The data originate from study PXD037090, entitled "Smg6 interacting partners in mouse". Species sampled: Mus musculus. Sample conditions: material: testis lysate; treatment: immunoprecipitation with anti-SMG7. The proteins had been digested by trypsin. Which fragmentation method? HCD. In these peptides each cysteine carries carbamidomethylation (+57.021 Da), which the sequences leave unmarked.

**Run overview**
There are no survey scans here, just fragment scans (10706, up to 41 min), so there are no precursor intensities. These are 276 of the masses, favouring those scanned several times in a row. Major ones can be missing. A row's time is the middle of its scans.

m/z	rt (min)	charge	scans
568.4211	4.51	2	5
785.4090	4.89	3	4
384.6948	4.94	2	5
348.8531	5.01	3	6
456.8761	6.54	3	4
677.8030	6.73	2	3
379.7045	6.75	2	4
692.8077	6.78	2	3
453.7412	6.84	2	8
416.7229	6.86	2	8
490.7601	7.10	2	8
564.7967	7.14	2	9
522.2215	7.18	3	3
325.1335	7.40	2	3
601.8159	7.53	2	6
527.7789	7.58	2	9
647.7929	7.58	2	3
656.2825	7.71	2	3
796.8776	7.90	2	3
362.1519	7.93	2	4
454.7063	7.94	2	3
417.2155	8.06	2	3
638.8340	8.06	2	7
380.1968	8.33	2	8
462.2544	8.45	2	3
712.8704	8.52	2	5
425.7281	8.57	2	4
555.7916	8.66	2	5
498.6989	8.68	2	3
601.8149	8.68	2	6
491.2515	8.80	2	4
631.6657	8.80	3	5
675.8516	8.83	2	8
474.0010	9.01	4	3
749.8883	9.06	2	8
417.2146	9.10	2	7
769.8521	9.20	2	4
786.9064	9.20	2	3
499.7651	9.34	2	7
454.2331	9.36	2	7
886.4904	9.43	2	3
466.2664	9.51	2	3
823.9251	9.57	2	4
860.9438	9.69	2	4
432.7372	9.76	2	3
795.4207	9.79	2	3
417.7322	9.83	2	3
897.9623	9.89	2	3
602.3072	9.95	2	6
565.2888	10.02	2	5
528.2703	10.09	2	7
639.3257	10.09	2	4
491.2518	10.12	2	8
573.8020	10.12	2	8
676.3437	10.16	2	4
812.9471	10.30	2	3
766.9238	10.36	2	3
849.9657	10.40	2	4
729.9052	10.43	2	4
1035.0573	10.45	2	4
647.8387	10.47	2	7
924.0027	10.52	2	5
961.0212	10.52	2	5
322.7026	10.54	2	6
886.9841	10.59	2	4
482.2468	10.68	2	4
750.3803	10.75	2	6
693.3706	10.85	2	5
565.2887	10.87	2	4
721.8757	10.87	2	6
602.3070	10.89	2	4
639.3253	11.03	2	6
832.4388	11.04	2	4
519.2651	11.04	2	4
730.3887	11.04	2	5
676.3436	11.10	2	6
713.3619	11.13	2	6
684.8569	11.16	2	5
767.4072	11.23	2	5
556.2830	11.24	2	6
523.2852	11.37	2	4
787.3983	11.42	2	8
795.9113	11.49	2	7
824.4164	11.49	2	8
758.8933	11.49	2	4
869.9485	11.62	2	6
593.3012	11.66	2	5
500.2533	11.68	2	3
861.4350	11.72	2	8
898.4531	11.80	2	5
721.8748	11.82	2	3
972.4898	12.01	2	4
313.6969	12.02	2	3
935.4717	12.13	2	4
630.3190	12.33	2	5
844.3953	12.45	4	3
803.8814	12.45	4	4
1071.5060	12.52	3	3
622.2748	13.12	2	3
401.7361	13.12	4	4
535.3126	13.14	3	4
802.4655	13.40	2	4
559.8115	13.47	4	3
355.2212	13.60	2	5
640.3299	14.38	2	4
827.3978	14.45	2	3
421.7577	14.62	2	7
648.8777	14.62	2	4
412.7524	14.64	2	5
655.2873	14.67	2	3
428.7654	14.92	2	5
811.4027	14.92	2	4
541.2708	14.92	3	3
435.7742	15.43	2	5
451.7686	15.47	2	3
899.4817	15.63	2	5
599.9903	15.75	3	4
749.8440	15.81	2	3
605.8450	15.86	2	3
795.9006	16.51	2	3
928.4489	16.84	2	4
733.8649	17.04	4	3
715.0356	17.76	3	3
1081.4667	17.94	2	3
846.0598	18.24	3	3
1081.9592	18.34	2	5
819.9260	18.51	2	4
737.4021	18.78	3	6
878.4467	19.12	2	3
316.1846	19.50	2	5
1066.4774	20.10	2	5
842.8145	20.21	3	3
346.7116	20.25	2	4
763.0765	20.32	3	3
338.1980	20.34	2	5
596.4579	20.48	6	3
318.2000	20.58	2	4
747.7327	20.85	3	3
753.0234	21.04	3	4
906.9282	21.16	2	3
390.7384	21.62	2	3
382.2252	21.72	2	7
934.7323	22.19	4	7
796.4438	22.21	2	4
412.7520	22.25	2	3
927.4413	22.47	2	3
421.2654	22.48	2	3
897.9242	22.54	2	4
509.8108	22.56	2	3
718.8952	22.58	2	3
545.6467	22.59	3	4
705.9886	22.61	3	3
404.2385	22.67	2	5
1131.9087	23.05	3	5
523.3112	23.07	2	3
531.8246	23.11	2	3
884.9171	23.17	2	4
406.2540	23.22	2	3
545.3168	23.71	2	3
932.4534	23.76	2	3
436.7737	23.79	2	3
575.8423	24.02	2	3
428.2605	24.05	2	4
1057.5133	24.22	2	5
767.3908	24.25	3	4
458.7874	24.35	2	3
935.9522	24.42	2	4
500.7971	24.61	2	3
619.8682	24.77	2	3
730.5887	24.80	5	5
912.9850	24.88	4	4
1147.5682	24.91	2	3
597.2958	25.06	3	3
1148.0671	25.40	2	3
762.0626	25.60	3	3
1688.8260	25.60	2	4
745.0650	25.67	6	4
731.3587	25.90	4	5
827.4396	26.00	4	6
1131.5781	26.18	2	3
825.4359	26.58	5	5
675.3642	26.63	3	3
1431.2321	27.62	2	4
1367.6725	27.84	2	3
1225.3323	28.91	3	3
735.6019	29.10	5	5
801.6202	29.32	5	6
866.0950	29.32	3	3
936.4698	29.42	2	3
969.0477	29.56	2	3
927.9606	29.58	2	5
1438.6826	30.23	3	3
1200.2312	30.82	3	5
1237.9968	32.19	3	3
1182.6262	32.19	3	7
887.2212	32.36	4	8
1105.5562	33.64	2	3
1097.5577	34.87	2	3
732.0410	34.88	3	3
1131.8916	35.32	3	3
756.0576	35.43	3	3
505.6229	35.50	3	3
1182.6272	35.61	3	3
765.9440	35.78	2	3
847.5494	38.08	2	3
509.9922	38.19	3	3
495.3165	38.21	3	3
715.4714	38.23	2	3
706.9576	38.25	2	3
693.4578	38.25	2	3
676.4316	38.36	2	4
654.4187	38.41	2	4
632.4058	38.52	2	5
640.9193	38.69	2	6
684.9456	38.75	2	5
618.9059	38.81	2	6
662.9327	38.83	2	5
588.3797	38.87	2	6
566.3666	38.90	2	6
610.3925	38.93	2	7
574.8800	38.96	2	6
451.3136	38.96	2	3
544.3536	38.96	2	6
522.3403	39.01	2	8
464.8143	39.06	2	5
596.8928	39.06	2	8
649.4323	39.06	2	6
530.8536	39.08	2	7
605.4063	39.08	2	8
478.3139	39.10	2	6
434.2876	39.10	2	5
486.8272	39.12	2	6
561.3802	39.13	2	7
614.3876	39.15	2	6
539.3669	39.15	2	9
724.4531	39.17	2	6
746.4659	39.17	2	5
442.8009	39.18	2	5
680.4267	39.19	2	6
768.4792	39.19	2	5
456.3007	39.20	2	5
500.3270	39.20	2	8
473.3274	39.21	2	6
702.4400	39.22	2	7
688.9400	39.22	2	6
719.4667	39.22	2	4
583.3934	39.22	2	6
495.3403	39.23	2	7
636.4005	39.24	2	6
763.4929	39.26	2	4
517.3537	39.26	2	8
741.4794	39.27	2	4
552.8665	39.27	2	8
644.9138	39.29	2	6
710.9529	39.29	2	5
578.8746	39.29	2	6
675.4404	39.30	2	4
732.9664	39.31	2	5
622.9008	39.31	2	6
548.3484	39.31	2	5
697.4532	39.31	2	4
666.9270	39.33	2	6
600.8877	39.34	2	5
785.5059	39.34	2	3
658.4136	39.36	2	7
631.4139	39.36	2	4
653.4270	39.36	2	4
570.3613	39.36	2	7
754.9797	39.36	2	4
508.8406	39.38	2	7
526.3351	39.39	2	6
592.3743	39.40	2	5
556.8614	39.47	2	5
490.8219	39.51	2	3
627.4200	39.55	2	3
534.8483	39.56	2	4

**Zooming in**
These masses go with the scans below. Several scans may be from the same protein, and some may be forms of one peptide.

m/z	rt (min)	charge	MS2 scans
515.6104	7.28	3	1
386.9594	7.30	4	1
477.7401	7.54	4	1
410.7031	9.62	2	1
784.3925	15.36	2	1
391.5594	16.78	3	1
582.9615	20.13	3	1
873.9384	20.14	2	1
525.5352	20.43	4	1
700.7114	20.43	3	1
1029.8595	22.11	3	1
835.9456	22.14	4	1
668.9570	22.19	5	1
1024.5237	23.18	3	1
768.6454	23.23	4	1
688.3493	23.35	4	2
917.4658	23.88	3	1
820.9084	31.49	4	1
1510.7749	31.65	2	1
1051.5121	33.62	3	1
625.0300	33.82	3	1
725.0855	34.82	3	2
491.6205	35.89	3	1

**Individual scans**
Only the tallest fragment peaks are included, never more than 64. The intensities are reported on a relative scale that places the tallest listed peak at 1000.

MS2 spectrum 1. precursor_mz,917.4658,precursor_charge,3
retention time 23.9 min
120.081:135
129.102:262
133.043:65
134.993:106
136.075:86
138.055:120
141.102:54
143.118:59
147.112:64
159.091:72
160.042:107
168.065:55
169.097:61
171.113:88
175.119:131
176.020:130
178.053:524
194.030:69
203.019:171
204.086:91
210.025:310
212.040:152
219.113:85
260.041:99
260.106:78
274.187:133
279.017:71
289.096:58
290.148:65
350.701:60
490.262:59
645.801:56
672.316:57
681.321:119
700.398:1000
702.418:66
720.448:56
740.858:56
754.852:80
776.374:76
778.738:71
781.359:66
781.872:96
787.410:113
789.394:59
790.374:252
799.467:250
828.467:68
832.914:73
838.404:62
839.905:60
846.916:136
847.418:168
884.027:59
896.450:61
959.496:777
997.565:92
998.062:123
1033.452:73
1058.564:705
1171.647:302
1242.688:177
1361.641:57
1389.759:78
Proposed peptide: IGTCQTKEDKEAFAIVCVPLSEVR (99%)
From: Inositol 1,4,5-trisphosphate-gated calcium channel ITPR2 (Itpr2, Q9Z329)
Assigned peaks: y(1) at 175.12, y(2) at 274.19, y(4) at 490.26, y(6) at 700.40, y(6)^2+ at 350.70, y(7) at 799.47, y(8) at 959.50, y(9) at 1058.56, y(10) at 1171.65, y(11) at 1242.69, y(12) at 1389.76, b(2) at 171.11, b(7) at 789.39, b(9) at 1033.45, b(11)^2+ at 645.80, b(12) at 1361.64, b(12)^2+ at 681.32, b(13)^2+ at 754.85, b(14)^2+ at 790.37, b(15)^2+ at 846.92, b(16)^2+ at 896.45, b(12)-H2O^2+ at 672.32, b(15)-NH3^2+ at 838.40, a(2) at 143.12, AF internal at 219.11, VC internal at 260.11, CQ internal at 289.10, AFA internal at 290.15, imm. F at 120.08, imm. C(cam) at 133.04, b(15)^2+ isotope at 847.42

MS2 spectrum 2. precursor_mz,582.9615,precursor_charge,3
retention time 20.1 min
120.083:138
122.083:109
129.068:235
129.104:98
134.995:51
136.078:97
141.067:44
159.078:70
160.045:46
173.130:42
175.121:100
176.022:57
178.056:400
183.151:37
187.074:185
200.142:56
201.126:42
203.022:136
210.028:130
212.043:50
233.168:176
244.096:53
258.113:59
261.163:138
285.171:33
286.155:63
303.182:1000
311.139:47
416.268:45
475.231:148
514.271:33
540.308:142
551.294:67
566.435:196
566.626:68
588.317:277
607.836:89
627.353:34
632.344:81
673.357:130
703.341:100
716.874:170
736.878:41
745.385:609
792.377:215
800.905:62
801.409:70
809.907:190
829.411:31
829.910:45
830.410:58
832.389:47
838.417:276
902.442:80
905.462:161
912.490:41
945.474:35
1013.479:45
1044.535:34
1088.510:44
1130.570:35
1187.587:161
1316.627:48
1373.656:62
Proposed peptide: AGEGSMLRLEDLGDQR (90%)
From: Inositol 1,4,5-trisphosphate-gated calcium channel ITPR2 (Itpr2, Q9Z329)
Assigned peaks: y(1) at 175.12, y(2) at 303.18, y(4) at 475.23, y(5) at 588.32, y(6) at 703.34, y(7) at 832.39, y(8) at 945.47, y(9)^2+ at 551.29, y(10)^2+ at 607.84, y(11)^2+ at 673.36, y(12)^2+ at 716.87, y(13)^2+ at 745.39, y(14)^2+ at 809.91, y(15)^2+ at 838.42, b(2) at 129.07, b(3) at 258.11, b(10) at 1044.54, y(2)-H2O at 285.17, y(2)-NH3 at 286.16, y(13)-NH3^2+ at 736.88, y(14)-H2O^2+ at 800.91, y(15)-H2O^2+ at 829.41, y(15)-NH3^2+ at 829.91, GE-CO internal at 159.08, GE internal at 187.07, DQ internal at 244.10, RLED internal at 514.27, y(14)-H2O^2+ isotope at 801.41, y(15)-NH3^2+ isotope at 830.41

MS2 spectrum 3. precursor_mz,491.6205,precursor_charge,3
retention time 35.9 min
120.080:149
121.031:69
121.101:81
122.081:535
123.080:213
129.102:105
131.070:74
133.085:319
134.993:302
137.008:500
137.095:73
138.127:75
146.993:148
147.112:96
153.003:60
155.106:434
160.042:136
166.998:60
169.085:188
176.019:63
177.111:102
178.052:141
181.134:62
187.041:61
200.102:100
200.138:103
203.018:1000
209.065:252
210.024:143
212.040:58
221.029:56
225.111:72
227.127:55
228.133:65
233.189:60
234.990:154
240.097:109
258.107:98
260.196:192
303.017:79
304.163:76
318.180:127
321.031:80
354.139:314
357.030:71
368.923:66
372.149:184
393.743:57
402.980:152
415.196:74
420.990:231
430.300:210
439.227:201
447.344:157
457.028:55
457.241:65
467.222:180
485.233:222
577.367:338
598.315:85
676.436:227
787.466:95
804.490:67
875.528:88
Proposed peptide: EQNILAQVFGILK (99%)
From: Inositol 1,4,5-trisphosphate-gated calcium channel ITPR2 (Itpr2, Q9Z329)
Assigned peaks: y(1) at 147.11, y(2) at 260.20, y(4) at 430.30, y(5) at 577.37, y(6) at 676.44, y(7) at 804.49, y(8) at 875.53, b(2) at 258.11, b(3) at 372.15, b(4) at 485.23, b(5) at 598.32, y(1)-H2O at 129.10, y(7)-NH3 at 787.47, b(2)-H2O at 240.10, b(3)-H2O at 354.14, b(4)-H2O at 467.22, a(4) at 457.24, VFG internal at 304.16, FGI internal at 318.18, imm. F at 120.08

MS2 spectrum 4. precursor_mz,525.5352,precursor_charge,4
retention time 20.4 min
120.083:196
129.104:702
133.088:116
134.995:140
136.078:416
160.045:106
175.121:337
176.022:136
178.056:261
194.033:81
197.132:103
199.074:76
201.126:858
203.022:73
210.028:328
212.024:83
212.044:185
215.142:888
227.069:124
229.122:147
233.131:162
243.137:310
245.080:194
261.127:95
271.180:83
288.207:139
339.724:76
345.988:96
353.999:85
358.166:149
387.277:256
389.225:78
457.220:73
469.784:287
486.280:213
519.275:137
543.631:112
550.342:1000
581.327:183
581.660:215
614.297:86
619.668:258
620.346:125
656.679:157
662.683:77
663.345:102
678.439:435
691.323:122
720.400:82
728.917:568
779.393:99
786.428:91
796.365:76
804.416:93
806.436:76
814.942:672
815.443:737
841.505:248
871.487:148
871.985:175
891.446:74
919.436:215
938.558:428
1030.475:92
Proposed peptide: LEDLGDQRYAPYKYVLR (90%)
From: Inositol 1,4,5-trisphosphate-gated calcium channel ITPR2 (Itpr2, Q9Z329)
Assigned peaks: y(1) at 175.12, y(2) at 288.21, y(3) at 387.28, y(4) at 550.34, y(5) at 678.44, y(5)^2+ at 339.72, y(6) at 841.51, y(7) at 938.56, y(7)^2+ at 469.78, y(11)^2+ at 728.92, y(11)^3+ at 486.28, y(12)^2+ at 786.43, y(13)^2+ at 814.94, y(13)^3+ at 543.63, y(14)^2+ at 871.49, y(14)^3+ at 581.33, y(15)^3+ at 619.67, y(16)^3+ at 662.68, b(2) at 243.14, b(3) at 358.17, y(2)-NH3 at 271.18, y(11)-NH3^2+ at 720.40, y(13)-NH3^2+ at 806.44, a(2) at 215.14, DL-CO internal at 201.13, ED-H2O internal at 227.07, DL internal at 229.12, PY-CO internal at 233.13, ED internal at 245.08, PY internal at 261.13, PYK internal at 389.23, GDQR internal at 457.22, QRYA internal at 519.28, imm. Y at 136.08, y(14)^3+ isotope at 581.66, y(13)^2+ isotope at 815.44, y(14)^2+ isotope at 871.99

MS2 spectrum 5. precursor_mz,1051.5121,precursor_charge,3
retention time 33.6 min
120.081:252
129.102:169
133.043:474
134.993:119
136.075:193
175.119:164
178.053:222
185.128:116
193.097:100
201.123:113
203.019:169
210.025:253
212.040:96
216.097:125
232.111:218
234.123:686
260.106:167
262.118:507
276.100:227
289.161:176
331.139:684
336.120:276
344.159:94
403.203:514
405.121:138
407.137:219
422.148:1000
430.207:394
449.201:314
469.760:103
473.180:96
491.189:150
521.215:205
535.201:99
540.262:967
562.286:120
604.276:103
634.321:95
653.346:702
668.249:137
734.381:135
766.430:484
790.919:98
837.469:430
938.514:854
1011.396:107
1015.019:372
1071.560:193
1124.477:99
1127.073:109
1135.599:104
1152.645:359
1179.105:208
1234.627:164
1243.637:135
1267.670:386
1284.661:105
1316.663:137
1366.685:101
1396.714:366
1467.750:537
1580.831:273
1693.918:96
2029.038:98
Proposed peptide: NFCVM[+15.9949]QSQIGYDILAEDTITALLHNNR (99%)
From: Inositol 1,4,5-trisphosphate-gated calcium channel ITPR2 (Itpr2, Q9Z329)
Assigned peaks: y(1) at 175.12, y(2) at 289.16, y(3) at 403.20, y(4) at 540.26, y(5) at 653.35, y(6) at 766.43, y(7) at 837.47, y(8) at 938.51, y(8)^2+ at 469.76, y(10) at 1152.65, y(11) at 1267.67, y(12) at 1396.71, y(13) at 1467.75, y(13)^2+ at 734.38, y(14) at 1580.83, y(14)^2+ at 790.92, y(15) at 1693.92, y(18) at 2029.04, y(18)^2+ at 1015.02, y(19)^2+ at 1071.56, y(20)^2+ at 1135.60, y(21)^2+ at 1179.11, y(23)^2+ at 1316.66, b(2) at 262.12, b(3) at 422.15, b(4) at 521.22, b(5) at 668.25, b(8) at 1011.40, b(9) at 1124.48, y(20)-NH3^2+ at 1127.07, y(22)-NH3^2+ at 1234.63, b(3)-NH3 at 405.12, a(2) at 234.12, LA internal at 185.13, QS internal at 216.10, CV-CO internal at 232.11, CV internal at 260.11, M[+15.9949]Q internal at 276.10, GYD internal at 336.12, QSQ internal at 344.16, IGYD internal at 449.20, M[+15.9949]QSQ internal at 491.19, CVM[+15.9949]Q internal at 535.20, imm. F at 120.08, imm. C(cam) at 133.04, imm. Y at 136.08

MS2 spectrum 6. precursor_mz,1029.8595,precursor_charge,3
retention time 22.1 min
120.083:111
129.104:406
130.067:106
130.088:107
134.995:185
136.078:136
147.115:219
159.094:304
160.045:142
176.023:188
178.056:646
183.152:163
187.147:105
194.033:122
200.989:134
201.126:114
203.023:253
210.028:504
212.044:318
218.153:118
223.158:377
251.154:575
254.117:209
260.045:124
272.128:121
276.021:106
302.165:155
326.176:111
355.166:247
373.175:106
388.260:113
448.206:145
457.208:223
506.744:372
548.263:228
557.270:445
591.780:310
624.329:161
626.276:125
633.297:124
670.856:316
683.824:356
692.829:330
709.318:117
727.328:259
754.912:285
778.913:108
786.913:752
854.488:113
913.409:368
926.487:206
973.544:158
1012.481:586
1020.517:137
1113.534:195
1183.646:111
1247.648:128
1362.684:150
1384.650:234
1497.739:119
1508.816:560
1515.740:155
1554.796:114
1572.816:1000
Proposed peptide: HLCTNTWVTSTTIPIDTEEERPVM[+15.9949]LK (90%)
From: Inositol 1,4,5-trisphosphate-gated calcium channel ITPR2 (Itpr2, Q9Z329)
Assigned peaks: y(1) at 147.12, y(10) at 1247.65, y(10)^2+ at 624.33, y(11) at 1362.68, y(13) at 1572.82, y(13)^2+ at 786.91, b(2) at 251.15, b(5) at 626.28, b(6) at 727.33, b(7) at 913.41, b(7)^2+ at 457.21, b(8) at 1012.48, b(8)^2+ at 506.74, b(9) at 1113.53, b(9)^2+ at 557.27, b(13) at 1515.74, y(1)-H2O at 129.10, y(1)-NH3 at 130.09, y(10)-CH4SO at 1183.65, y(13)-CH4SO at 1508.82, y(13)-H2O at 1554.80, y(13)-CH4SO^2+ at 754.91, b(6)-H2O at 709.32, b(6)-H2O^2+ at 355.17, b(7)-H2O^2+ at 448.21, b(9)-H2O^2+ at 548.26, b(10)-H2O^2+ at 591.78, b(12)-H2O at 1384.65, b(12)-H2O^2+ at 692.83, b(13)-H2O at 1497.74, a(2) at 223.16, VT internal at 201.13, PID internal at 326.18, imm. W at 159.09

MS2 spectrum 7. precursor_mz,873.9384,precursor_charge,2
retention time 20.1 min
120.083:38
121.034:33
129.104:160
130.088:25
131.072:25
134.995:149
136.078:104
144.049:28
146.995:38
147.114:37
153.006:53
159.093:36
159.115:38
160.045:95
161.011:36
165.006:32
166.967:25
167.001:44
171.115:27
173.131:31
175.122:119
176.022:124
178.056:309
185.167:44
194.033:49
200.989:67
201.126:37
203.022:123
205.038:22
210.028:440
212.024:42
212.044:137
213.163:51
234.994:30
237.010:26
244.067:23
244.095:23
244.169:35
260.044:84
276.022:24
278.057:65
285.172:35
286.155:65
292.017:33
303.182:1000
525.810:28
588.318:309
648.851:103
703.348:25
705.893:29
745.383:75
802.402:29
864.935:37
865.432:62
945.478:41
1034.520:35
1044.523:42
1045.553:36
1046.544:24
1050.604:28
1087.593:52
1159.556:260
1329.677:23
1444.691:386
Same neutral mass as scan 2, in a different charge state and at about the same time. The peaks in common include scan 2's b(10), y(1), y(2), y(5), y(6), y(8) and y(13)^2+.
Proposed peptide: AGEGSMLRLEDLGDQR (90%)
From: Inositol 1,4,5-trisphosphate-gated calcium channel ITPR2 (Itpr2, Q9Z329)
Assigned peaks: y(1) at 175.12, y(2) at 303.18, y(5) at 588.32, y(6) at 703.35, y(8) at 945.48, y(13)^2+ at 745.38, b(8) at 802.40, b(10) at 1044.52, b(11) at 1159.56, b(13) at 1329.68, b(14) at 1444.69, y(2)-H2O at 285.17, y(2)-NH3 at 286.16, precursor-H2O^2+ at 864.94, precursor-NH3^2+ at 865.43, LG internal at 171.12, DQ internal at 244.10

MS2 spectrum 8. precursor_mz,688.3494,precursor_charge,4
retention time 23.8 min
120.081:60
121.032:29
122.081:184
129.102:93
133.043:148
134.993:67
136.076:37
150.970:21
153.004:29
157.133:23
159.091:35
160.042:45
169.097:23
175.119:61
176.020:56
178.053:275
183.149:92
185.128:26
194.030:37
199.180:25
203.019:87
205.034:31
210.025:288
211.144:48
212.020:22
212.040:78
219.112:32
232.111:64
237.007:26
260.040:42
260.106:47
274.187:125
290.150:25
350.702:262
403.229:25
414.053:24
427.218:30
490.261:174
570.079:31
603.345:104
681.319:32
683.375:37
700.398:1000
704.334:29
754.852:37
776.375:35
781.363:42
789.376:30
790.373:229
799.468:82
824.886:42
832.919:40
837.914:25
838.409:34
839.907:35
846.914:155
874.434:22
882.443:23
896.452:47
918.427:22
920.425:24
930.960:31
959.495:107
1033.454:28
The same neutral mass as scan 1, at another charge and at about the same time. Shared peaks include that scan's b(16)^2+, y(1), y(2), y(4), y(6), y(6)^2+, y(7) and y(8).
Proposed peptide: IGTCQTKEDKEAFAIVCVPLSEVR (99%)
From: Inositol 1,4,5-trisphosphate-gated calcium channel ITPR2 (Itpr2, Q9Z329)
Assigned peaks: y(1) at 175.12, y(2) at 274.19, y(3) at 403.23, y(4) at 490.26, y(5) at 603.35, y(6) at 700.40, y(6)^2+ at 350.70, y(7) at 799.47, y(8) at 959.50, b(8) at 918.43, b(9) at 1033.45, b(12)^2+ at 681.32, b(13)^2+ at 754.85, b(14)^2+ at 790.37, b(15)^2+ at 846.91, b(16)^2+ at 896.45, y(6)-NH3 at 683.38, b(14)-H2O^2+ at 781.36, b(15)-H2O^2+ at 837.91, b(15)-NH3^2+ at 838.41, AI-CO internal at 157.13, PL-CO internal at 183.15, AI internal at 185.13, PL internal at 211.14, AF internal at 219.11, VC-CO internal at 232.11, VC internal at 260.11, AFA internal at 290.15, PLSE internal at 427.22, imm. F at 120.08, imm. C(cam) at 133.04

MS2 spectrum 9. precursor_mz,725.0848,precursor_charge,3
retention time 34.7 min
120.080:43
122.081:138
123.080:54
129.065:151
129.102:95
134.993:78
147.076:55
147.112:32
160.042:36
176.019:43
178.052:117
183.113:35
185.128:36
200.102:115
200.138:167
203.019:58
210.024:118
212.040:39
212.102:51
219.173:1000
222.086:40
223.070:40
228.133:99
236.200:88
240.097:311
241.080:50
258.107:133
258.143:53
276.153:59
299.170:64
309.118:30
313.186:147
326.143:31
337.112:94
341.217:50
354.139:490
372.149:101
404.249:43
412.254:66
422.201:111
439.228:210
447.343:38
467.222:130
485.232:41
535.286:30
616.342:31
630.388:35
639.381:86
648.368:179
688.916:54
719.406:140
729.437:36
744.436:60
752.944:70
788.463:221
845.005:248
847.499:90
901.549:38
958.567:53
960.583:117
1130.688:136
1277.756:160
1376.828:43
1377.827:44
Compared with scan 3, the neutral mass is about 700.39 Da heavier. Recurring here: that scan's b(2), b(3), b(4) and y(1). Shifted by that mass: scan 3's y(2) to 960.58 (y(8) here), y(4) to 1130.69 (y(10) here), y(5) to 1277.76 (y(11) here), y(6) to 1376.83 (y(12) here).
Proposed peptide: EQNILAQVFGILKAPFKEK (99%)
From: Inositol 1,4,5-trisphosphate-gated calcium channel ITPR2 (Itpr2, Q9Z329)
Assigned peaks: y(1) at 147.11, y(2) at 276.15, y(3) at 404.25, y(5) at 648.37, y(6) at 719.41, y(7) at 847.50, y(8) at 960.58, y(10) at 1130.69, y(11) at 1277.76, y(11)^2+ at 639.38, y(12) at 1376.83, y(12)^2+ at 688.92, y(13)^2+ at 752.94, y(14)^2+ at 788.46, y(15)^2+ at 845.01, y(16)^2+ at 901.55, y(17)^2+ at 958.57, b(2) at 258.11, b(3) at 372.15, b(4) at 485.23, y(1)-H2O at 129.10, y(2)-H2O at 258.14, y(13)-NH3^2+ at 744.44, b(2)-H2O at 240.10, b(2)-NH3 at 241.08, b(3)-H2O at 354.14, b(4)-H2O at 467.22, LA internal at 185.13, AQ internal at 200.10, KA internal at 200.14, NI internal at 228.13, AQV internal at 299.17, LAQ internal at 313.19, NIL internal at 341.22, NILA internal at 412.25, imm. F at 120.08, y(12) isotope at 1377.83

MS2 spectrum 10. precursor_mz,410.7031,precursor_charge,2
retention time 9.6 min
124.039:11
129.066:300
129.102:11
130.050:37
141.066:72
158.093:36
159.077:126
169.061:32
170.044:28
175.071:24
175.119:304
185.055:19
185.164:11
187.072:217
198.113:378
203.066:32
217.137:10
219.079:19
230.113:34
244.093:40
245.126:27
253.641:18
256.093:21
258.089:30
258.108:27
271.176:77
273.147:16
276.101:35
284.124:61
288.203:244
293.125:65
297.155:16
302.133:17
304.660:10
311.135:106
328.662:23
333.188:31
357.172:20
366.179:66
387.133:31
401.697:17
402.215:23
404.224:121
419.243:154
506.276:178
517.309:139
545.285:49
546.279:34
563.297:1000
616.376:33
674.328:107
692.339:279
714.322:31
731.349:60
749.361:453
Relative to scan 2, this peptide measures about 926.47 Da lighter. The peaks in common include scan 2's b(2), b(3) and y(1). Moved by the same mass, divided by the ion's charge: scan 2's y(12)^2+ to 253.64 (y(4)^2+ here).
Proposed peptide: AGEGSMLR (99%)
From: Inositol 1,4,5-trisphosphate-gated calcium channel ITPR2 (Itpr2, Q9Z329)
Assigned peaks: y(1) at 175.12, y(2) at 288.20, y(3) at 419.24, y(4) at 506.28, y(4)^2+ at 253.64, y(5) at 563.30, y(6) at 692.34, y(7) at 749.36, b(2) at 129.07, b(3) at 258.11, y(1)-NH3 at 158.09, y(2)-NH3 at 271.18, y(3)-NH3 at 402.22, y(4)-NH3^2+ at 245.13, y(5)-H2O at 545.29, y(5)-H2O^2+ at 273.15, y(6)-H2O at 674.33, y(7)-H2O at 731.35, y(7)-H2O^2+ at 366.18, a(3) at 230.11, precursor-H2O^2+ at 401.70, GE-CO internal at 159.08, GE-H2O internal at 169.06, GE internal at 187.07, SM internal at 219.08, GEG internal at 244.09, GSM-H2O internal at 258.09, GSM internal at 276.10

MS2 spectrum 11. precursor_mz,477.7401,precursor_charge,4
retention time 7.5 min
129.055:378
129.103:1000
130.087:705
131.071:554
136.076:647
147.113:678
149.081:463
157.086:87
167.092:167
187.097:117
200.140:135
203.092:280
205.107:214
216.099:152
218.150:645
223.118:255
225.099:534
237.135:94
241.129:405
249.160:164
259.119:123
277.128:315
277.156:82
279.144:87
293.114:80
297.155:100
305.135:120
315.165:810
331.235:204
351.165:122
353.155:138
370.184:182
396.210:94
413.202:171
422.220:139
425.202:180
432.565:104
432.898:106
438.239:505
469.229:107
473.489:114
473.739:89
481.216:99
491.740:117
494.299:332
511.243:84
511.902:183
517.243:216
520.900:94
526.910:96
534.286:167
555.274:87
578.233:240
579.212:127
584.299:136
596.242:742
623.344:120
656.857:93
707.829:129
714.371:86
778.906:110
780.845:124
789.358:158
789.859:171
Proposed peptide: HSQQDYRKNQEYIAK (99%)
From: Inositol 1,4,5-trisphosphate-gated calcium channel ITPR2 (Itpr2, Q9Z329) (or a close relative)
Assigned peaks: y(1) at 147.11, y(2) at 218.15, y(3) at 331.24, y(4) at 494.30, y(5) at 623.34, y(10)^2+ at 656.86, y(10)^3+ at 438.24, y(11)^2+ at 714.37, b(2) at 225.10, b(3) at 353.16, b(4) at 481.22, b(5) at 596.24, b(11)^2+ at 707.83, b(12)^2+ at 789.36, y(1)-H2O at 129.10, y(1)-NH3 at 130.09, y(2)-H2O at 200.14, b(5)-H2O at 578.23, b(5)-NH3 at 579.21, b(12)-NH3^2+ at 780.85, precursor-NH3^4+ at 473.49, SQ internal at 216.10, YI-CO internal at 249.16, YI internal at 277.16, EY internal at 293.11, imm. Y at 136.08, precursor-NH3^4+ isotope at 473.74, b(12)^2+ isotope at 789.86

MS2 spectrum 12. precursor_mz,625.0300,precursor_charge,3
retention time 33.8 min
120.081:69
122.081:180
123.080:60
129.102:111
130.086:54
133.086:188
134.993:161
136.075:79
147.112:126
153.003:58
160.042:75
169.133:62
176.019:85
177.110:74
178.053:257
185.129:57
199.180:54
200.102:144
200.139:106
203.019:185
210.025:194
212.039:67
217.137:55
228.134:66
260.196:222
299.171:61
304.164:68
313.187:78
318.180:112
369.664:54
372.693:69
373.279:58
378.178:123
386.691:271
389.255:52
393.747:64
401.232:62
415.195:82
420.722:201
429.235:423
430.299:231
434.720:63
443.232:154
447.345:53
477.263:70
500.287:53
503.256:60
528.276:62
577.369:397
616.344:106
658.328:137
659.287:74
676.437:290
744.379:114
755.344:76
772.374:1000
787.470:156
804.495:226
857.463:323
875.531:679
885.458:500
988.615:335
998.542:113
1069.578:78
Compared with scan 3, this peptide measures about 400.23 Da heavier. The peaks in common include scan 3's y(1), y(2), y(4), y(5), y(6), y(7) and y(8). Shifted by that mass: that scan's b(2) to 658.33 (b(5) here), b(3) to 772.37 (b(6) here), b(4) to 885.46 (b(7) here), b(5) to 998.54 (b(8) here).
Proposed peptide: LMREQNILAQVFGILK (99%)
From: Inositol 1,4,5-trisphosphate-gated calcium channel ITPR2 (Itpr2, Q9Z329)
Assigned peaks: y(1) at 147.11, y(2) at 260.20, y(3) at 373.28, y(4) at 430.30, y(5) at 577.37, y(6) at 676.44, y(7) at 804.50, y(8) at 875.53, y(9) at 988.62, b(3) at 401.23, b(5) at 658.33, b(6) at 772.37, b(6)^2+ at 386.69, b(7) at 885.46, b(7)^2+ at 443.23, b(8) at 998.54, b(9) at 1069.58, y(1)-H2O at 129.10, y(1)-NH3 at 130.09, y(7)-NH3 at 787.47, b(6)-NH3 at 755.34, b(6)-NH3^2+ at 378.18, b(7)-NH3^2+ at 434.72, a(2) at 217.14, a(6) at 744.38, a(7) at 857.46, LA internal at 185.13, AQ internal at 200.10, NI-CO internal at 200.14, NI internal at 228.13, AQV internal at 299.17, VFG internal at 304.16, LAQ internal at 313.19, FGI internal at 318.18, imm. F at 120.08

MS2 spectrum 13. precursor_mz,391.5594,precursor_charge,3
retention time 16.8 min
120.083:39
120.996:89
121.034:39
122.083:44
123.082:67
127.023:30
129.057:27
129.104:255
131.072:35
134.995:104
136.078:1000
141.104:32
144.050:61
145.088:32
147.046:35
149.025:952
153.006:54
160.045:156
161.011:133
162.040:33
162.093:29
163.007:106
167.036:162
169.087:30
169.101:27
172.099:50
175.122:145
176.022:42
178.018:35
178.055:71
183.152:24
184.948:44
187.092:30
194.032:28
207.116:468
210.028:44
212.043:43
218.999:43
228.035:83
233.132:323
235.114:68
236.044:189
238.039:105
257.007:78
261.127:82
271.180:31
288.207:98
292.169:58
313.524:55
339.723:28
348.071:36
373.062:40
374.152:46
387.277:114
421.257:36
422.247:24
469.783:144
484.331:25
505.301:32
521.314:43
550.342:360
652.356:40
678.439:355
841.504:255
Relative to scan 4, this peptide measures about 926.46 Da lighter. The peaks in common include scan 4's y(1), y(2), y(3), y(4), y(5), y(5)^2+, y(6) and y(7)^2+.
Proposed peptide: YAPYKYVLR (90%)
From: Inositol 1,4,5-trisphosphate-gated calcium channel ITPR2 (Itpr2, Q9Z329)
Assigned peaks: y(1) at 175.12, y(2) at 288.21, y(3) at 387.28, y(4) at 550.34, y(5) at 678.44, y(5)^2+ at 339.72, y(6) at 841.50, y(6)^2+ at 421.26, y(7)^2+ at 469.78, y(7)^3+ at 313.52, y(8)^2+ at 505.30, b(2) at 235.11, y(2)-NH3 at 271.18, a(2) at 207.12, AP-CO internal at 141.10, AP internal at 169.10, PY-CO internal at 233.13, PY internal at 261.13, YK internal at 292.17, imm. Y at 136.08

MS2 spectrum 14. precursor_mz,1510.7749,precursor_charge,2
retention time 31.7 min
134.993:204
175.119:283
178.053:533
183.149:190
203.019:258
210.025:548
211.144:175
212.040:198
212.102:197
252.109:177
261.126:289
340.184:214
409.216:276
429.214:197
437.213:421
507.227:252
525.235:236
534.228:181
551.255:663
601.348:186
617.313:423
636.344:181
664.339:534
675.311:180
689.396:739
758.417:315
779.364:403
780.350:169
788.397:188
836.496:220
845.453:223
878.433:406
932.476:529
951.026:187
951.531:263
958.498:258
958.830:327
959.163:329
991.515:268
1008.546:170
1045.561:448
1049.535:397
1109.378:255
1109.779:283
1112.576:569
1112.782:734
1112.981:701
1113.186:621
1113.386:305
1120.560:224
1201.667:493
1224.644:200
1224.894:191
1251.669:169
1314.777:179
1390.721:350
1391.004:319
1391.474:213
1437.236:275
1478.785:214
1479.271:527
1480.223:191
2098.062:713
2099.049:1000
Proposed peptide: IM[+15.9949]YTLVSVPHGNDIASLFELDATTLQR (60%)
From: Inositol 1,4,5-trisphosphate-gated calcium channel ITPR2 (Itpr2, Q9Z329), if the peptide is right
Assigned peaks: y(1) at 175.12, y(6) at 689.40, y(17)^2+ at 932.48, y(19) at 2098.06, y(19)^2+ at 1049.54, b(2) at 261.13, b(4) at 525.24, b(4)-H2O at 507.23, y(19) isotope at 2099.05

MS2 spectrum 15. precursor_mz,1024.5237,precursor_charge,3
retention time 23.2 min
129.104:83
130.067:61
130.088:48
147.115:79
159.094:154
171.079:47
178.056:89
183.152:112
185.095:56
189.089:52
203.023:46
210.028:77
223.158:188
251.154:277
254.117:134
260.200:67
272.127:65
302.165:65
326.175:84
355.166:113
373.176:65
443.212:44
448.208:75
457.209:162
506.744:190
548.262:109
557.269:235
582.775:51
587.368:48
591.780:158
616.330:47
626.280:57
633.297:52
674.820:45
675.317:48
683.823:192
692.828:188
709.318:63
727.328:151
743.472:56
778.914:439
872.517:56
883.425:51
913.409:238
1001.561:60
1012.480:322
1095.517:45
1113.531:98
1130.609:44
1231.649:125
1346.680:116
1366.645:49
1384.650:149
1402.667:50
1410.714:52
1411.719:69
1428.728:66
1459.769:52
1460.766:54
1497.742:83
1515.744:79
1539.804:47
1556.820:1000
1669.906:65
Compared with scan 6, the neutral mass is about 16.01 Da lighter. Shared peaks include that scan's b(7), b(7)^2+, b(8), b(8)^2+, b(9), b(9)^2+, b(13) and y(1). Shifted by that mass, divided by the ion's charge: that scan's y(10) to 1231.65, y(10)^2+ to 616.33, y(11) to 1346.68, y(13) to 1556.82, y(13)^2+ to 778.91.
Proposed peptide: HLCTNTWVTSTTIPIDTEEERPVMLK (90%)
From: Inositol 1,4,5-trisphosphate-gated calcium channel ITPR2 (Itpr2, Q9Z329)
Assigned peaks: y(1) at 147.12, y(2) at 260.20, y(5) at 587.37, y(6) at 743.47, y(7) at 872.52, y(8) at 1001.56, y(9) at 1130.61, y(10) at 1231.65, y(10)^2+ at 616.33, y(11) at 1346.68, y(12) at 1459.77, y(13) at 1556.82, y(13)^2+ at 778.91, y(14) at 1669.91, b(2) at 251.15, b(5) at 626.28, b(6) at 727.33, b(7) at 913.41, b(7)^2+ at 457.21, b(8) at 1012.48, b(8)^2+ at 506.74, b(9) at 1113.53, b(9)^2+ at 557.27, b(12) at 1402.67, b(13) at 1515.74, y(1)-H2O at 129.10, y(1)-NH3 at 130.09, y(13)-NH3 at 1539.80, b(6)-H2O at 709.32, b(6)-H2O^2+ at 355.17, b(7)-H2O^2+ at 448.21, b(9)-H2O at 1095.52, b(9)-H2O^2+ at 548.26, b(10)-H2O^2+ at 591.78, b(12)-H2O at 1384.65, b(12)-H2O^2+ at 692.83, b(13)-H2O at 1497.74, a(2) at 223.16, TS-H2O internal at 171.08, TS internal at 189.09, PID internal at 326.18, imm. W at 159.09, y(12) isotope at 1460.77

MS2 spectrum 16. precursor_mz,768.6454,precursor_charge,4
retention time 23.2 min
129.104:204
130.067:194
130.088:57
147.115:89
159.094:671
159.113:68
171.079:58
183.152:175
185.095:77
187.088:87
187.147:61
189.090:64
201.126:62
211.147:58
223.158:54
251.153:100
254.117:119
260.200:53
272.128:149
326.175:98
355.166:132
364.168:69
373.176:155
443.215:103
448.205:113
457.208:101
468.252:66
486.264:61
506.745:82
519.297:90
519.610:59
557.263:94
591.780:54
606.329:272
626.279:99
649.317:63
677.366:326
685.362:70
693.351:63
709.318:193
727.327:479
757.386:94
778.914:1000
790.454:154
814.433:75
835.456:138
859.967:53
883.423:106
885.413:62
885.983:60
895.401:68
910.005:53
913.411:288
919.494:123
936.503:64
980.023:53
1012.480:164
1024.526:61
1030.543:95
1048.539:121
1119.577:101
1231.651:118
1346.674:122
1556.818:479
Same neutral mass as scan 15, in a different charge state and at about the same time. Recurring here: scan 15's b(8)^2+, b(9)^2+, y(1), y(2), y(10), y(11), y(13) and y(13)^2+.
Proposed peptide: HLCTNTWVTSTTIPIDTEEERPVMLK (90%)
From: Inositol 1,4,5-trisphosphate-gated calcium channel ITPR2 (Itpr2, Q9Z329)
Assigned peaks: y(1) at 147.12, y(2) at 260.20, y(10) at 1231.65, y(11) at 1346.67, y(13) at 1556.82, y(13)^2+ at 778.91, y(13)^3+ at 519.61, y(14)^2+ at 835.46, y(15)^2+ at 885.98, y(16)^2+ at 936.50, y(17)^2+ at 980.02, y(18)^2+ at 1030.54, b(2) at 251.15, b(5) at 626.28, b(6) at 727.33, b(6)^2+ at 364.17, b(7) at 913.41, b(7)^2+ at 457.21, b(8) at 1012.48, b(8)^2+ at 506.75, b(9)^2+ at 557.26, y(1)-H2O at 129.10, y(1)-NH3 at 130.09, b(6)-H2O at 709.32, b(6)-H2O^2+ at 355.17, b(7)-H2O at 895.40, b(7)-H2O^2+ at 448.21, b(10)-H2O^2+ at 591.78, a(2) at 223.16, a(7) at 885.41, precursor^3+ at 1024.53, TS-H2O internal at 171.08, IP-CO internal at 183.15, TS internal at 189.09, VT internal at 201.13, IP internal at 211.15, PID internal at 326.18, imm. W at 159.09

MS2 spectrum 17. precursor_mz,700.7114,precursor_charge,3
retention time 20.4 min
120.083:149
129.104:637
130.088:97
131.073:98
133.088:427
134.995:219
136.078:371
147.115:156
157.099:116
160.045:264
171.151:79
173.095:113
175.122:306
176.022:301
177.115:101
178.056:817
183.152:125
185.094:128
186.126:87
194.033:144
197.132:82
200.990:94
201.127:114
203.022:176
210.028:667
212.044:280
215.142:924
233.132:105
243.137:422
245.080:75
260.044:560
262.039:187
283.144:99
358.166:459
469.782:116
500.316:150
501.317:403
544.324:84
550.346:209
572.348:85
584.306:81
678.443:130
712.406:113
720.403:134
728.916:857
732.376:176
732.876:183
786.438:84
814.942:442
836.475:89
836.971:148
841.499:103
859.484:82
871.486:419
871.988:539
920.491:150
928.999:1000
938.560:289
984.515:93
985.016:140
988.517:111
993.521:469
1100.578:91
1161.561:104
Proposed peptide: LEDLGDQRYAPYKYVLR at M+1 (99%)
From: Inositol 1,4,5-trisphosphate-gated calcium channel ITPR2 (Itpr2, Q9Z329)
Assigned peaks: y(1) at 175.12, y(4) at 550.35, y(5) at 678.44, y(6) at 841.50, y(7) at 938.56, y(7)^2+ at 469.78, y(11)^2+ at 728.92, y(12)^2+ at 786.44, y(13)^2+ at 814.94, y(14)^2+ at 871.49, y(15)^2+ at 929.00, y(16)^2+ at 993.52, b(2) at 243.14, b(3) at 358.17, b(10) at 1161.56, y(11)-NH3^2+ at 720.40, y(15)-NH3^2+ at 920.49, y(16)-H2O^2+ at 984.52, y(16)-NH3^2+ at 985.02, a(2) at 215.14, ED internal at 245.08, imm. Y at 136.08, y(14)^2+ isotope at 871.99

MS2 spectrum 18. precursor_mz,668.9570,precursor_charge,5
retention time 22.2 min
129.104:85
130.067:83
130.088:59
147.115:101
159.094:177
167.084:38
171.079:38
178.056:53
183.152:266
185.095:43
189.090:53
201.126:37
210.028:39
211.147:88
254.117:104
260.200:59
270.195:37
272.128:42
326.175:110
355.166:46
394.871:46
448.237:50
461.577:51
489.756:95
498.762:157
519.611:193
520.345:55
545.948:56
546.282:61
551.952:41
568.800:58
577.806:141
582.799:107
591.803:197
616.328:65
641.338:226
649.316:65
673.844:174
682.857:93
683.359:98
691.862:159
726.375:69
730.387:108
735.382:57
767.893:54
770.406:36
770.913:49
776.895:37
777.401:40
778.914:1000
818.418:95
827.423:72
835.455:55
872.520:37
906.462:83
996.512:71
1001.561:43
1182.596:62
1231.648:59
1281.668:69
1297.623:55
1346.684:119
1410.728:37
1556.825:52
Compared with scan 16, the neutral mass is about 269.20 Da heavier. Shared peaks include scan 16's y(1), y(2), y(10), y(11), y(13), y(13)^2+, y(13)^3+ and y(14)^2+. Shifted by that mass, divided by the ion's charge: that scan's b(2) to 520.35 (b(4) here), b(6) to 996.51 (b(8) here), b(6)^2+ to 498.76 (b(8)^2+ here), b(7) to 1182.60 (b(9) here), b(7)^2+ to 591.80 (b(9)^2+ here).
Proposed peptide: LRHLCTNTWVTSTTIPIDTEEERPVMLK (90%)
From: Inositol 1,4,5-trisphosphate-gated calcium channel ITPR2 (Itpr2, Q9Z329)
Assigned peaks: y(1) at 147.12, y(2) at 260.20, y(7) at 872.52, y(8) at 1001.56, y(10) at 1231.65, y(10)^2+ at 616.33, y(11) at 1346.68, y(11)^2+ at 673.84, y(12)^2+ at 730.39, y(13) at 1556.83, y(13)^2+ at 778.91, y(13)^3+ at 519.61, y(14)^2+ at 835.46, b(2) at 270.20, b(4) at 520.35, b(7)^2+ at 448.24, b(8) at 996.51, b(8)^2+ at 498.76, b(9) at 1182.60, b(9)^2+ at 591.80, b(9)^3+ at 394.87, b(10) at 1281.67, b(10)^2+ at 641.34, b(11)^2+ at 691.86, b(11)^3+ at 461.58, b(12)^2+ at 735.38, y(1)-H2O at 129.10, y(1)-NH3 at 130.09, y(13)-NH3^2+ at 770.41, b(8)-H2O^2+ at 489.76, b(9)-H2O^2+ at 582.80, b(11)-H2O^2+ at 682.86, b(12)-H2O^2+ at 726.38, b(13)-H2O^2+ at 776.90, b(14)-H2O^2+ at 827.42, TS-H2O internal at 171.08, IP-CO internal at 183.15, TS internal at 189.09, VT internal at 201.13, IP internal at 211.15, PID internal at 326.18, imm. W at 159.09, b(11)-H2O^2+ isotope at 683.36, y(13)-NH3^2+ isotope at 770.91, b(13)-H2O^2+ isotope at 777.40

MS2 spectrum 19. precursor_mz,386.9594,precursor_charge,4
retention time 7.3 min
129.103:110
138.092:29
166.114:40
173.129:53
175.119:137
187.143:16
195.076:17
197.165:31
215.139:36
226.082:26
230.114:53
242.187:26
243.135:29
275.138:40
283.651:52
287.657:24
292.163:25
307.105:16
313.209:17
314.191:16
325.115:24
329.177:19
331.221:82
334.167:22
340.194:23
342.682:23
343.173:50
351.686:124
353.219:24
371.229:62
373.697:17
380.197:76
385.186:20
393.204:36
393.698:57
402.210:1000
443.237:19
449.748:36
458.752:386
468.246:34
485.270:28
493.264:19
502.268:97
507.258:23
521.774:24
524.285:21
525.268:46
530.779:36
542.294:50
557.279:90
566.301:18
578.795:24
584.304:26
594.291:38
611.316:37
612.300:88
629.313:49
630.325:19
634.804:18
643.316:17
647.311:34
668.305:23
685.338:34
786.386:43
Proposed peptide: KLENGSITQNERR (99%)
From: Inositol 1,4,5-trisphosphate-gated calcium channel ITPR2 (Itpr2, Q9Z329)
Assigned peaks: y(1) at 175.12, y(2) at 331.22, y(2)^2+ at 166.11, y(4)^2+ at 287.66, y(5)^2+ at 351.69, y(6)^2+ at 402.21, y(7)^2+ at 458.75, y(8)^2+ at 502.27, y(9)^2+ at 530.78, b(2) at 242.19, b(3) at 371.23, b(4) at 485.27, b(5) at 542.29, y(2)-H2O at 313.21, y(2)-NH3 at 314.19, y(3)-NH3 at 443.24, y(4)-NH3 at 557.28, y(5)-NH3 at 685.34, y(5)-H2O^2+ at 342.68, y(5)-NH3^2+ at 343.17, y(6)-NH3 at 786.39, y(6)-H2O^2+ at 393.20, y(6)-NH3^2+ at 393.70, y(7)-H2O^2+ at 449.75, y(8)-H2O^2+ at 493.26, y(9)-H2O^2+ at 521.77, y(10)-H2O^2+ at 578.80, y(11)-H2O^2+ at 643.32, b(3)-H2O at 353.22, b(4)-NH3 at 468.25, b(5)-H2O at 524.29, b(5)-NH3 at 525.27, b(6)-H2O at 611.32, b(6)-NH3 at 612.30, IT-CO internal at 187.14, IT internal at 215.14, TQ internal at 230.11, LE internal at 243.14

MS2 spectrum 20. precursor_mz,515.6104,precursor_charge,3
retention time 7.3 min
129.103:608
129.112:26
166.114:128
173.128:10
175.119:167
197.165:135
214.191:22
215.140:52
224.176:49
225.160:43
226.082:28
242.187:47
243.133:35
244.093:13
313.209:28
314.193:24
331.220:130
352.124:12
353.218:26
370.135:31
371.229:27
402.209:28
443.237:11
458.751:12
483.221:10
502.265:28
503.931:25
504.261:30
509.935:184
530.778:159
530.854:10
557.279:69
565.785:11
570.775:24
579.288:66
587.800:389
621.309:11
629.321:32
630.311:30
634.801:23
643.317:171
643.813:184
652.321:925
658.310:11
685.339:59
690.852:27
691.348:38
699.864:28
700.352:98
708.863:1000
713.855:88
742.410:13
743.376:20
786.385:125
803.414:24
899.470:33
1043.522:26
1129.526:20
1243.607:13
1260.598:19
Same neutral mass as scan 19, in a different charge state and at about the same time. Recurring here: scan 19's b(3), y(1), y(2), y(2)^2+, y(6)^2+, y(7)^2+, y(8)^2+ and y(9)^2+.
Proposed peptide: KLENGSITQNERR (99%)
From: Inositol 1,4,5-trisphosphate-gated calcium channel ITPR2 (Itpr2, Q9Z329)
Assigned peaks: y(1) at 175.12, y(2) at 331.22, y(2)^2+ at 166.11, y(6) at 803.41, y(6)^2+ at 402.21, y(7)^2+ at 458.75, y(8)^2+ at 502.27, y(9)^2+ at 530.78, y(10)^2+ at 587.80, y(11)^2+ at 652.32, y(12)^2+ at 708.86, b(2) at 242.19, b(3) at 371.23, b(6) at 629.32, b(7) at 742.41, y(2)-H2O at 313.21, y(2)-NH3 at 314.19, y(3)-NH3 at 443.24, y(4)-NH3 at 557.28, y(5)-NH3 at 685.34, y(6)-NH3 at 786.39, y(7)-NH3 at 899.47, y(9)-NH3 at 1043.52, y(10)-NH3^2+ at 579.29, y(11)-H2O^2+ at 643.32, y(11)-NH3^2+ at 643.81, y(12)-H2O^2+ at 699.86, y(12)-NH3^2+ at 700.35, b(2)-H2O at 224.18, b(2)-NH3 at 225.16, b(3)-H2O at 353.22, a(2) at 214.19, precursor-NH3^3+ at 509.94, IT internal at 215.14, EN-H2O internal at 226.08, LE internal at 243.13, EN internal at 244.09

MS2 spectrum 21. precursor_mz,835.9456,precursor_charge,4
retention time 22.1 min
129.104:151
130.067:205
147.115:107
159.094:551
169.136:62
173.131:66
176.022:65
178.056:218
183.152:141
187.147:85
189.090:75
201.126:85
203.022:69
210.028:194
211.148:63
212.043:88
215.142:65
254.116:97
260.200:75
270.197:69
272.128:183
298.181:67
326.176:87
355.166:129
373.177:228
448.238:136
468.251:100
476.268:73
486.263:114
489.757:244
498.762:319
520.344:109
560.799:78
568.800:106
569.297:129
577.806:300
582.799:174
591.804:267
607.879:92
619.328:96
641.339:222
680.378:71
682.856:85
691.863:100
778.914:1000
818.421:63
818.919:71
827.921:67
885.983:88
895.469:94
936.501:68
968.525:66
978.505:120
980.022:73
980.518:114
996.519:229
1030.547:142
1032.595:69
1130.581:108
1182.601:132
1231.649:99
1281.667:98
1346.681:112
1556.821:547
Same neutral mass as scan 18, at another charge and at about the same time. Recurring here: scan 18's b(10)^2+, b(11)^2+, y(1), y(2), y(10), y(11), y(13) and y(13)^2+.
Proposed peptide: LRHLCTNTWVTSTTIPIDTEEERPVMLK (90%)
From: Inositol 1,4,5-trisphosphate-gated calcium channel ITPR2 (Itpr2, Q9Z329)
Assigned peaks: y(1) at 147.12, y(2) at 260.20, y(10) at 1231.65, y(11) at 1346.68, y(13) at 1556.82, y(13)^2+ at 778.91, y(15)^2+ at 885.98, y(16)^2+ at 936.50, y(17)^2+ at 980.02, y(18)^2+ at 1030.55, b(2) at 270.20, b(4) at 520.34, b(5) at 680.38, b(7) at 895.47, b(7)^2+ at 448.24, b(8) at 996.52, b(8)^2+ at 498.76, b(9) at 1182.60, b(9)^2+ at 591.80, b(10) at 1281.67, b(10)^2+ at 641.34, b(11)^2+ at 691.86, y(1)-H2O at 129.10, b(8)-H2O at 978.51, b(8)-H2O^2+ at 489.76, b(9)-H2O^2+ at 582.80, b(11)-H2O^2+ at 682.86, b(14)-NH3^2+ at 827.92, a(8) at 968.53, VT-CO internal at 173.13, IP-CO internal at 183.15, TI-CO internal at 187.15, TS internal at 189.09, VT internal at 201.13, IP internal at 211.15, TI internal at 215.14, PID internal at 326.18, imm. W at 159.09, y(17)^2+ isotope at 980.52

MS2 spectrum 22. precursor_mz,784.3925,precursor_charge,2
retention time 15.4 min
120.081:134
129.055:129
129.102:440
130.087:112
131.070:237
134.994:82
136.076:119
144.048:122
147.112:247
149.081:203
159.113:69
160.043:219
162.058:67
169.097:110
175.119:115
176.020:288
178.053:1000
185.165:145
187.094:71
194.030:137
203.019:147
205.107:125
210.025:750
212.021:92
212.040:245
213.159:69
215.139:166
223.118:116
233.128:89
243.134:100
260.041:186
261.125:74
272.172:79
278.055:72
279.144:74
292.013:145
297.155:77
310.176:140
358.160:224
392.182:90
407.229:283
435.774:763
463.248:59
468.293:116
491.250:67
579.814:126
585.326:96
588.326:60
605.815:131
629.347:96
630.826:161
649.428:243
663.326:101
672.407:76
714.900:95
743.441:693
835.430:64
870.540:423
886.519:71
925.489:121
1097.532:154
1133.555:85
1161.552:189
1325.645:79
Relative to scan 4, the neutral mass is about 531.34 Da lighter. Shared peaks include scan 4's b(2) and b(3). Moved by the same mass, divided by the ion's charge: that scan's y(11)^2+ to 463.25 (y(7)^2+ here), y(14)^2+ to 605.82 (y(10)^2+ here).
Proposed peptide: LEDLGDQRYAPYK (99%)
From: Inositol 1,4,5-trisphosphate-gated calcium channel ITPR2 (Itpr2, Q9Z329)
Assigned peaks: y(1) at 147.11, y(2) at 310.18, y(3) at 407.23, y(7) at 925.49, y(7)^2+ at 463.25, y(9) at 1097.53, y(10)^2+ at 605.82, y(11) at 1325.65, y(11)^2+ at 663.33, b(2) at 243.13, b(3) at 358.16, b(10) at 1161.55, y(1)-H2O at 129.10, y(1)-NH3 at 130.09, a(2) at 215.14, a(10) at 1133.56, imm. Y at 136.08

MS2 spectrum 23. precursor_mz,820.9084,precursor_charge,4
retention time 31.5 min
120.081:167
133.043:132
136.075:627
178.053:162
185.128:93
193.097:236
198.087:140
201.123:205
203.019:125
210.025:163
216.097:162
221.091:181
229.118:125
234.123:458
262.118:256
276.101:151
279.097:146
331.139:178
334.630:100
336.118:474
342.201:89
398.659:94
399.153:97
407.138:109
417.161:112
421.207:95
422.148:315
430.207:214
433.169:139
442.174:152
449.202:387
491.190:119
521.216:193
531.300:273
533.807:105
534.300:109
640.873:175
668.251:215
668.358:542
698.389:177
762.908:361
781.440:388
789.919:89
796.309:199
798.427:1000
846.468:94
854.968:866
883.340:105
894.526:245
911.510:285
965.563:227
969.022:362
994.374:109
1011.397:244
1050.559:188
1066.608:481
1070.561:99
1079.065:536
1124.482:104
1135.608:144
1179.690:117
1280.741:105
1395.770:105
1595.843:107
Against scan 5, this peptide measures about 128.09 Da heavier. Recurring here: scan 5's b(2), b(3), b(4), b(5), b(8) and b(9). Shifted by that mass: that scan's y(3) to 531.30 (y(4) here), y(4) to 668.36 (y(5) here), y(5) to 781.44 (y(6) here), y(6) to 894.53 (y(7) here), y(7) to 965.56 (y(8) here).
Proposed peptide: NFCVM[+15.9949]QSQIGYDILAEDTITALLHNNRK (99%)
From: Inositol 1,4,5-trisphosphate-gated calcium channel ITPR2 (Itpr2, Q9Z329)
Assigned peaks: y(4) at 531.30, y(5) at 668.36, y(6) at 781.44, y(7) at 894.53, y(8) at 965.56, y(9) at 1066.61, y(9)^2+ at 533.81, y(10) at 1179.69, y(11) at 1280.74, y(11)^2+ at 640.87, y(12) at 1395.77, y(12)^2+ at 698.39, y(13)^2+ at 762.91, y(14) at 1595.84, y(14)^2+ at 798.43, y(15)^2+ at 854.97, y(16)^2+ at 911.51, y(17)^2+ at 969.02, y(18)^2+ at 1050.56, y(19)^2+ at 1079.07, y(20)^2+ at 1135.61, b(2) at 262.12, b(3) at 422.15, b(4) at 521.22, b(5) at 668.25, b(6) at 796.31, b(7) at 883.34, b(8) at 1011.40, b(9) at 1124.48, y(14)-NH3^2+ at 789.92, y(19)-NH3^2+ at 1070.56, b(8)-NH3 at 994.37, a(2) at 234.12, LA internal at 185.13, GY-CO internal at 193.10, QS-H2O internal at 198.09, DI-CO internal at 201.12, QS internal at 216.10, GY internal at 221.09, DI internal at 229.12, M[+15.9949]Q internal at 276.10, YD internal at 279.10, GYD internal at 336.12, DIL internal at 342.20, CVM[+15.9949] internal at 407.14, AEDT internal at 417.16, IGYD internal at 449.20, M[+15.9949]QSQ internal at 491.19, imm. F at 120.08, imm. C(cam) at 133.04, imm. Y at 136.08

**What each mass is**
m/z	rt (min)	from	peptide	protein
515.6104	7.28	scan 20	KLENGSITQNERR	Itpr2
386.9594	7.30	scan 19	KLENGSITQNERR	Itpr2
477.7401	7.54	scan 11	HSQQDYRKNQEYIAK	Itpr2 (or a close relative)
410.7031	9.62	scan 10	AGEGSMLR	Itpr2
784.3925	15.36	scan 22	LEDLGDQRYAPYK	Itpr2
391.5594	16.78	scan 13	YAPYKYVLR	Itpr2
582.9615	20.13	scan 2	AGEGSMLRLEDLGDQR	Itpr2
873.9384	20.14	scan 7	AGEGSMLRLEDLGDQR	Itpr2
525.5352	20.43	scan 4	LEDLGDQRYAPYKYVLR	Itpr2
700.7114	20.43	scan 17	LEDLGDQRYAPYKYVLR at M+1	Itpr2
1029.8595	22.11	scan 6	HLCTNTWVTSTTIPIDTEEERPVM[+15.9949]LK	Itpr2
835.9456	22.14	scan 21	LRHLCTNTWVTSTTIPIDTEEERPVMLK	Itpr2
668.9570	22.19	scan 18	LRHLCTNTWVTSTTIPIDTEEERPVMLK	Itpr2
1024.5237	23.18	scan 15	HLCTNTWVTSTTIPIDTEEERPVMLK	Itpr2
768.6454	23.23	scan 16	HLCTNTWVTSTTIPIDTEEERPVMLK	Itpr2
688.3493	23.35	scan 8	IGTCQTKEDKEAFAIVCVPLSEVR	Itpr2
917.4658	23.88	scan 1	IGTCQTKEDKEAFAIVCVPLSEVR	Itpr2
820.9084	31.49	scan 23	NFCVM[+15.9949]QSQIGYDILAEDTITALLHNNRK	Itpr2
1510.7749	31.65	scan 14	IM[+15.9949]YTLVSVPHGNDIASLFELDATTLQR (uncertain)	Itpr2, if the peptide is right
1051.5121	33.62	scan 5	NFCVM[+15.9949]QSQIGYDILAEDTITALLHNNR	Itpr2
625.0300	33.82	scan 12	LMREQNILAQVFGILK	Itpr2
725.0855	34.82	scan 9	EQNILAQVFGILKAPFKEK	Itpr2
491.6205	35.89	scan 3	EQNILAQVFGILK	Itpr2

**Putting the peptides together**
- Scans 1, 2, 3, 4, 5, 6, 7, 8, 9, 10, 11, 12, 13, 15, 16, 17, 18, 19, 20, 21, 22 and 23: 15 peptides of Inositol 1,4,5-trisphosphate-gated calcium channel ITPR2 (Itpr2, Q9Z329). These scans cover residues 389-440, 458-470, 508-554 and 562-604 of its 2701 residues. 1 of the peptides could also come from a close relative. Scan 14 may belong here too.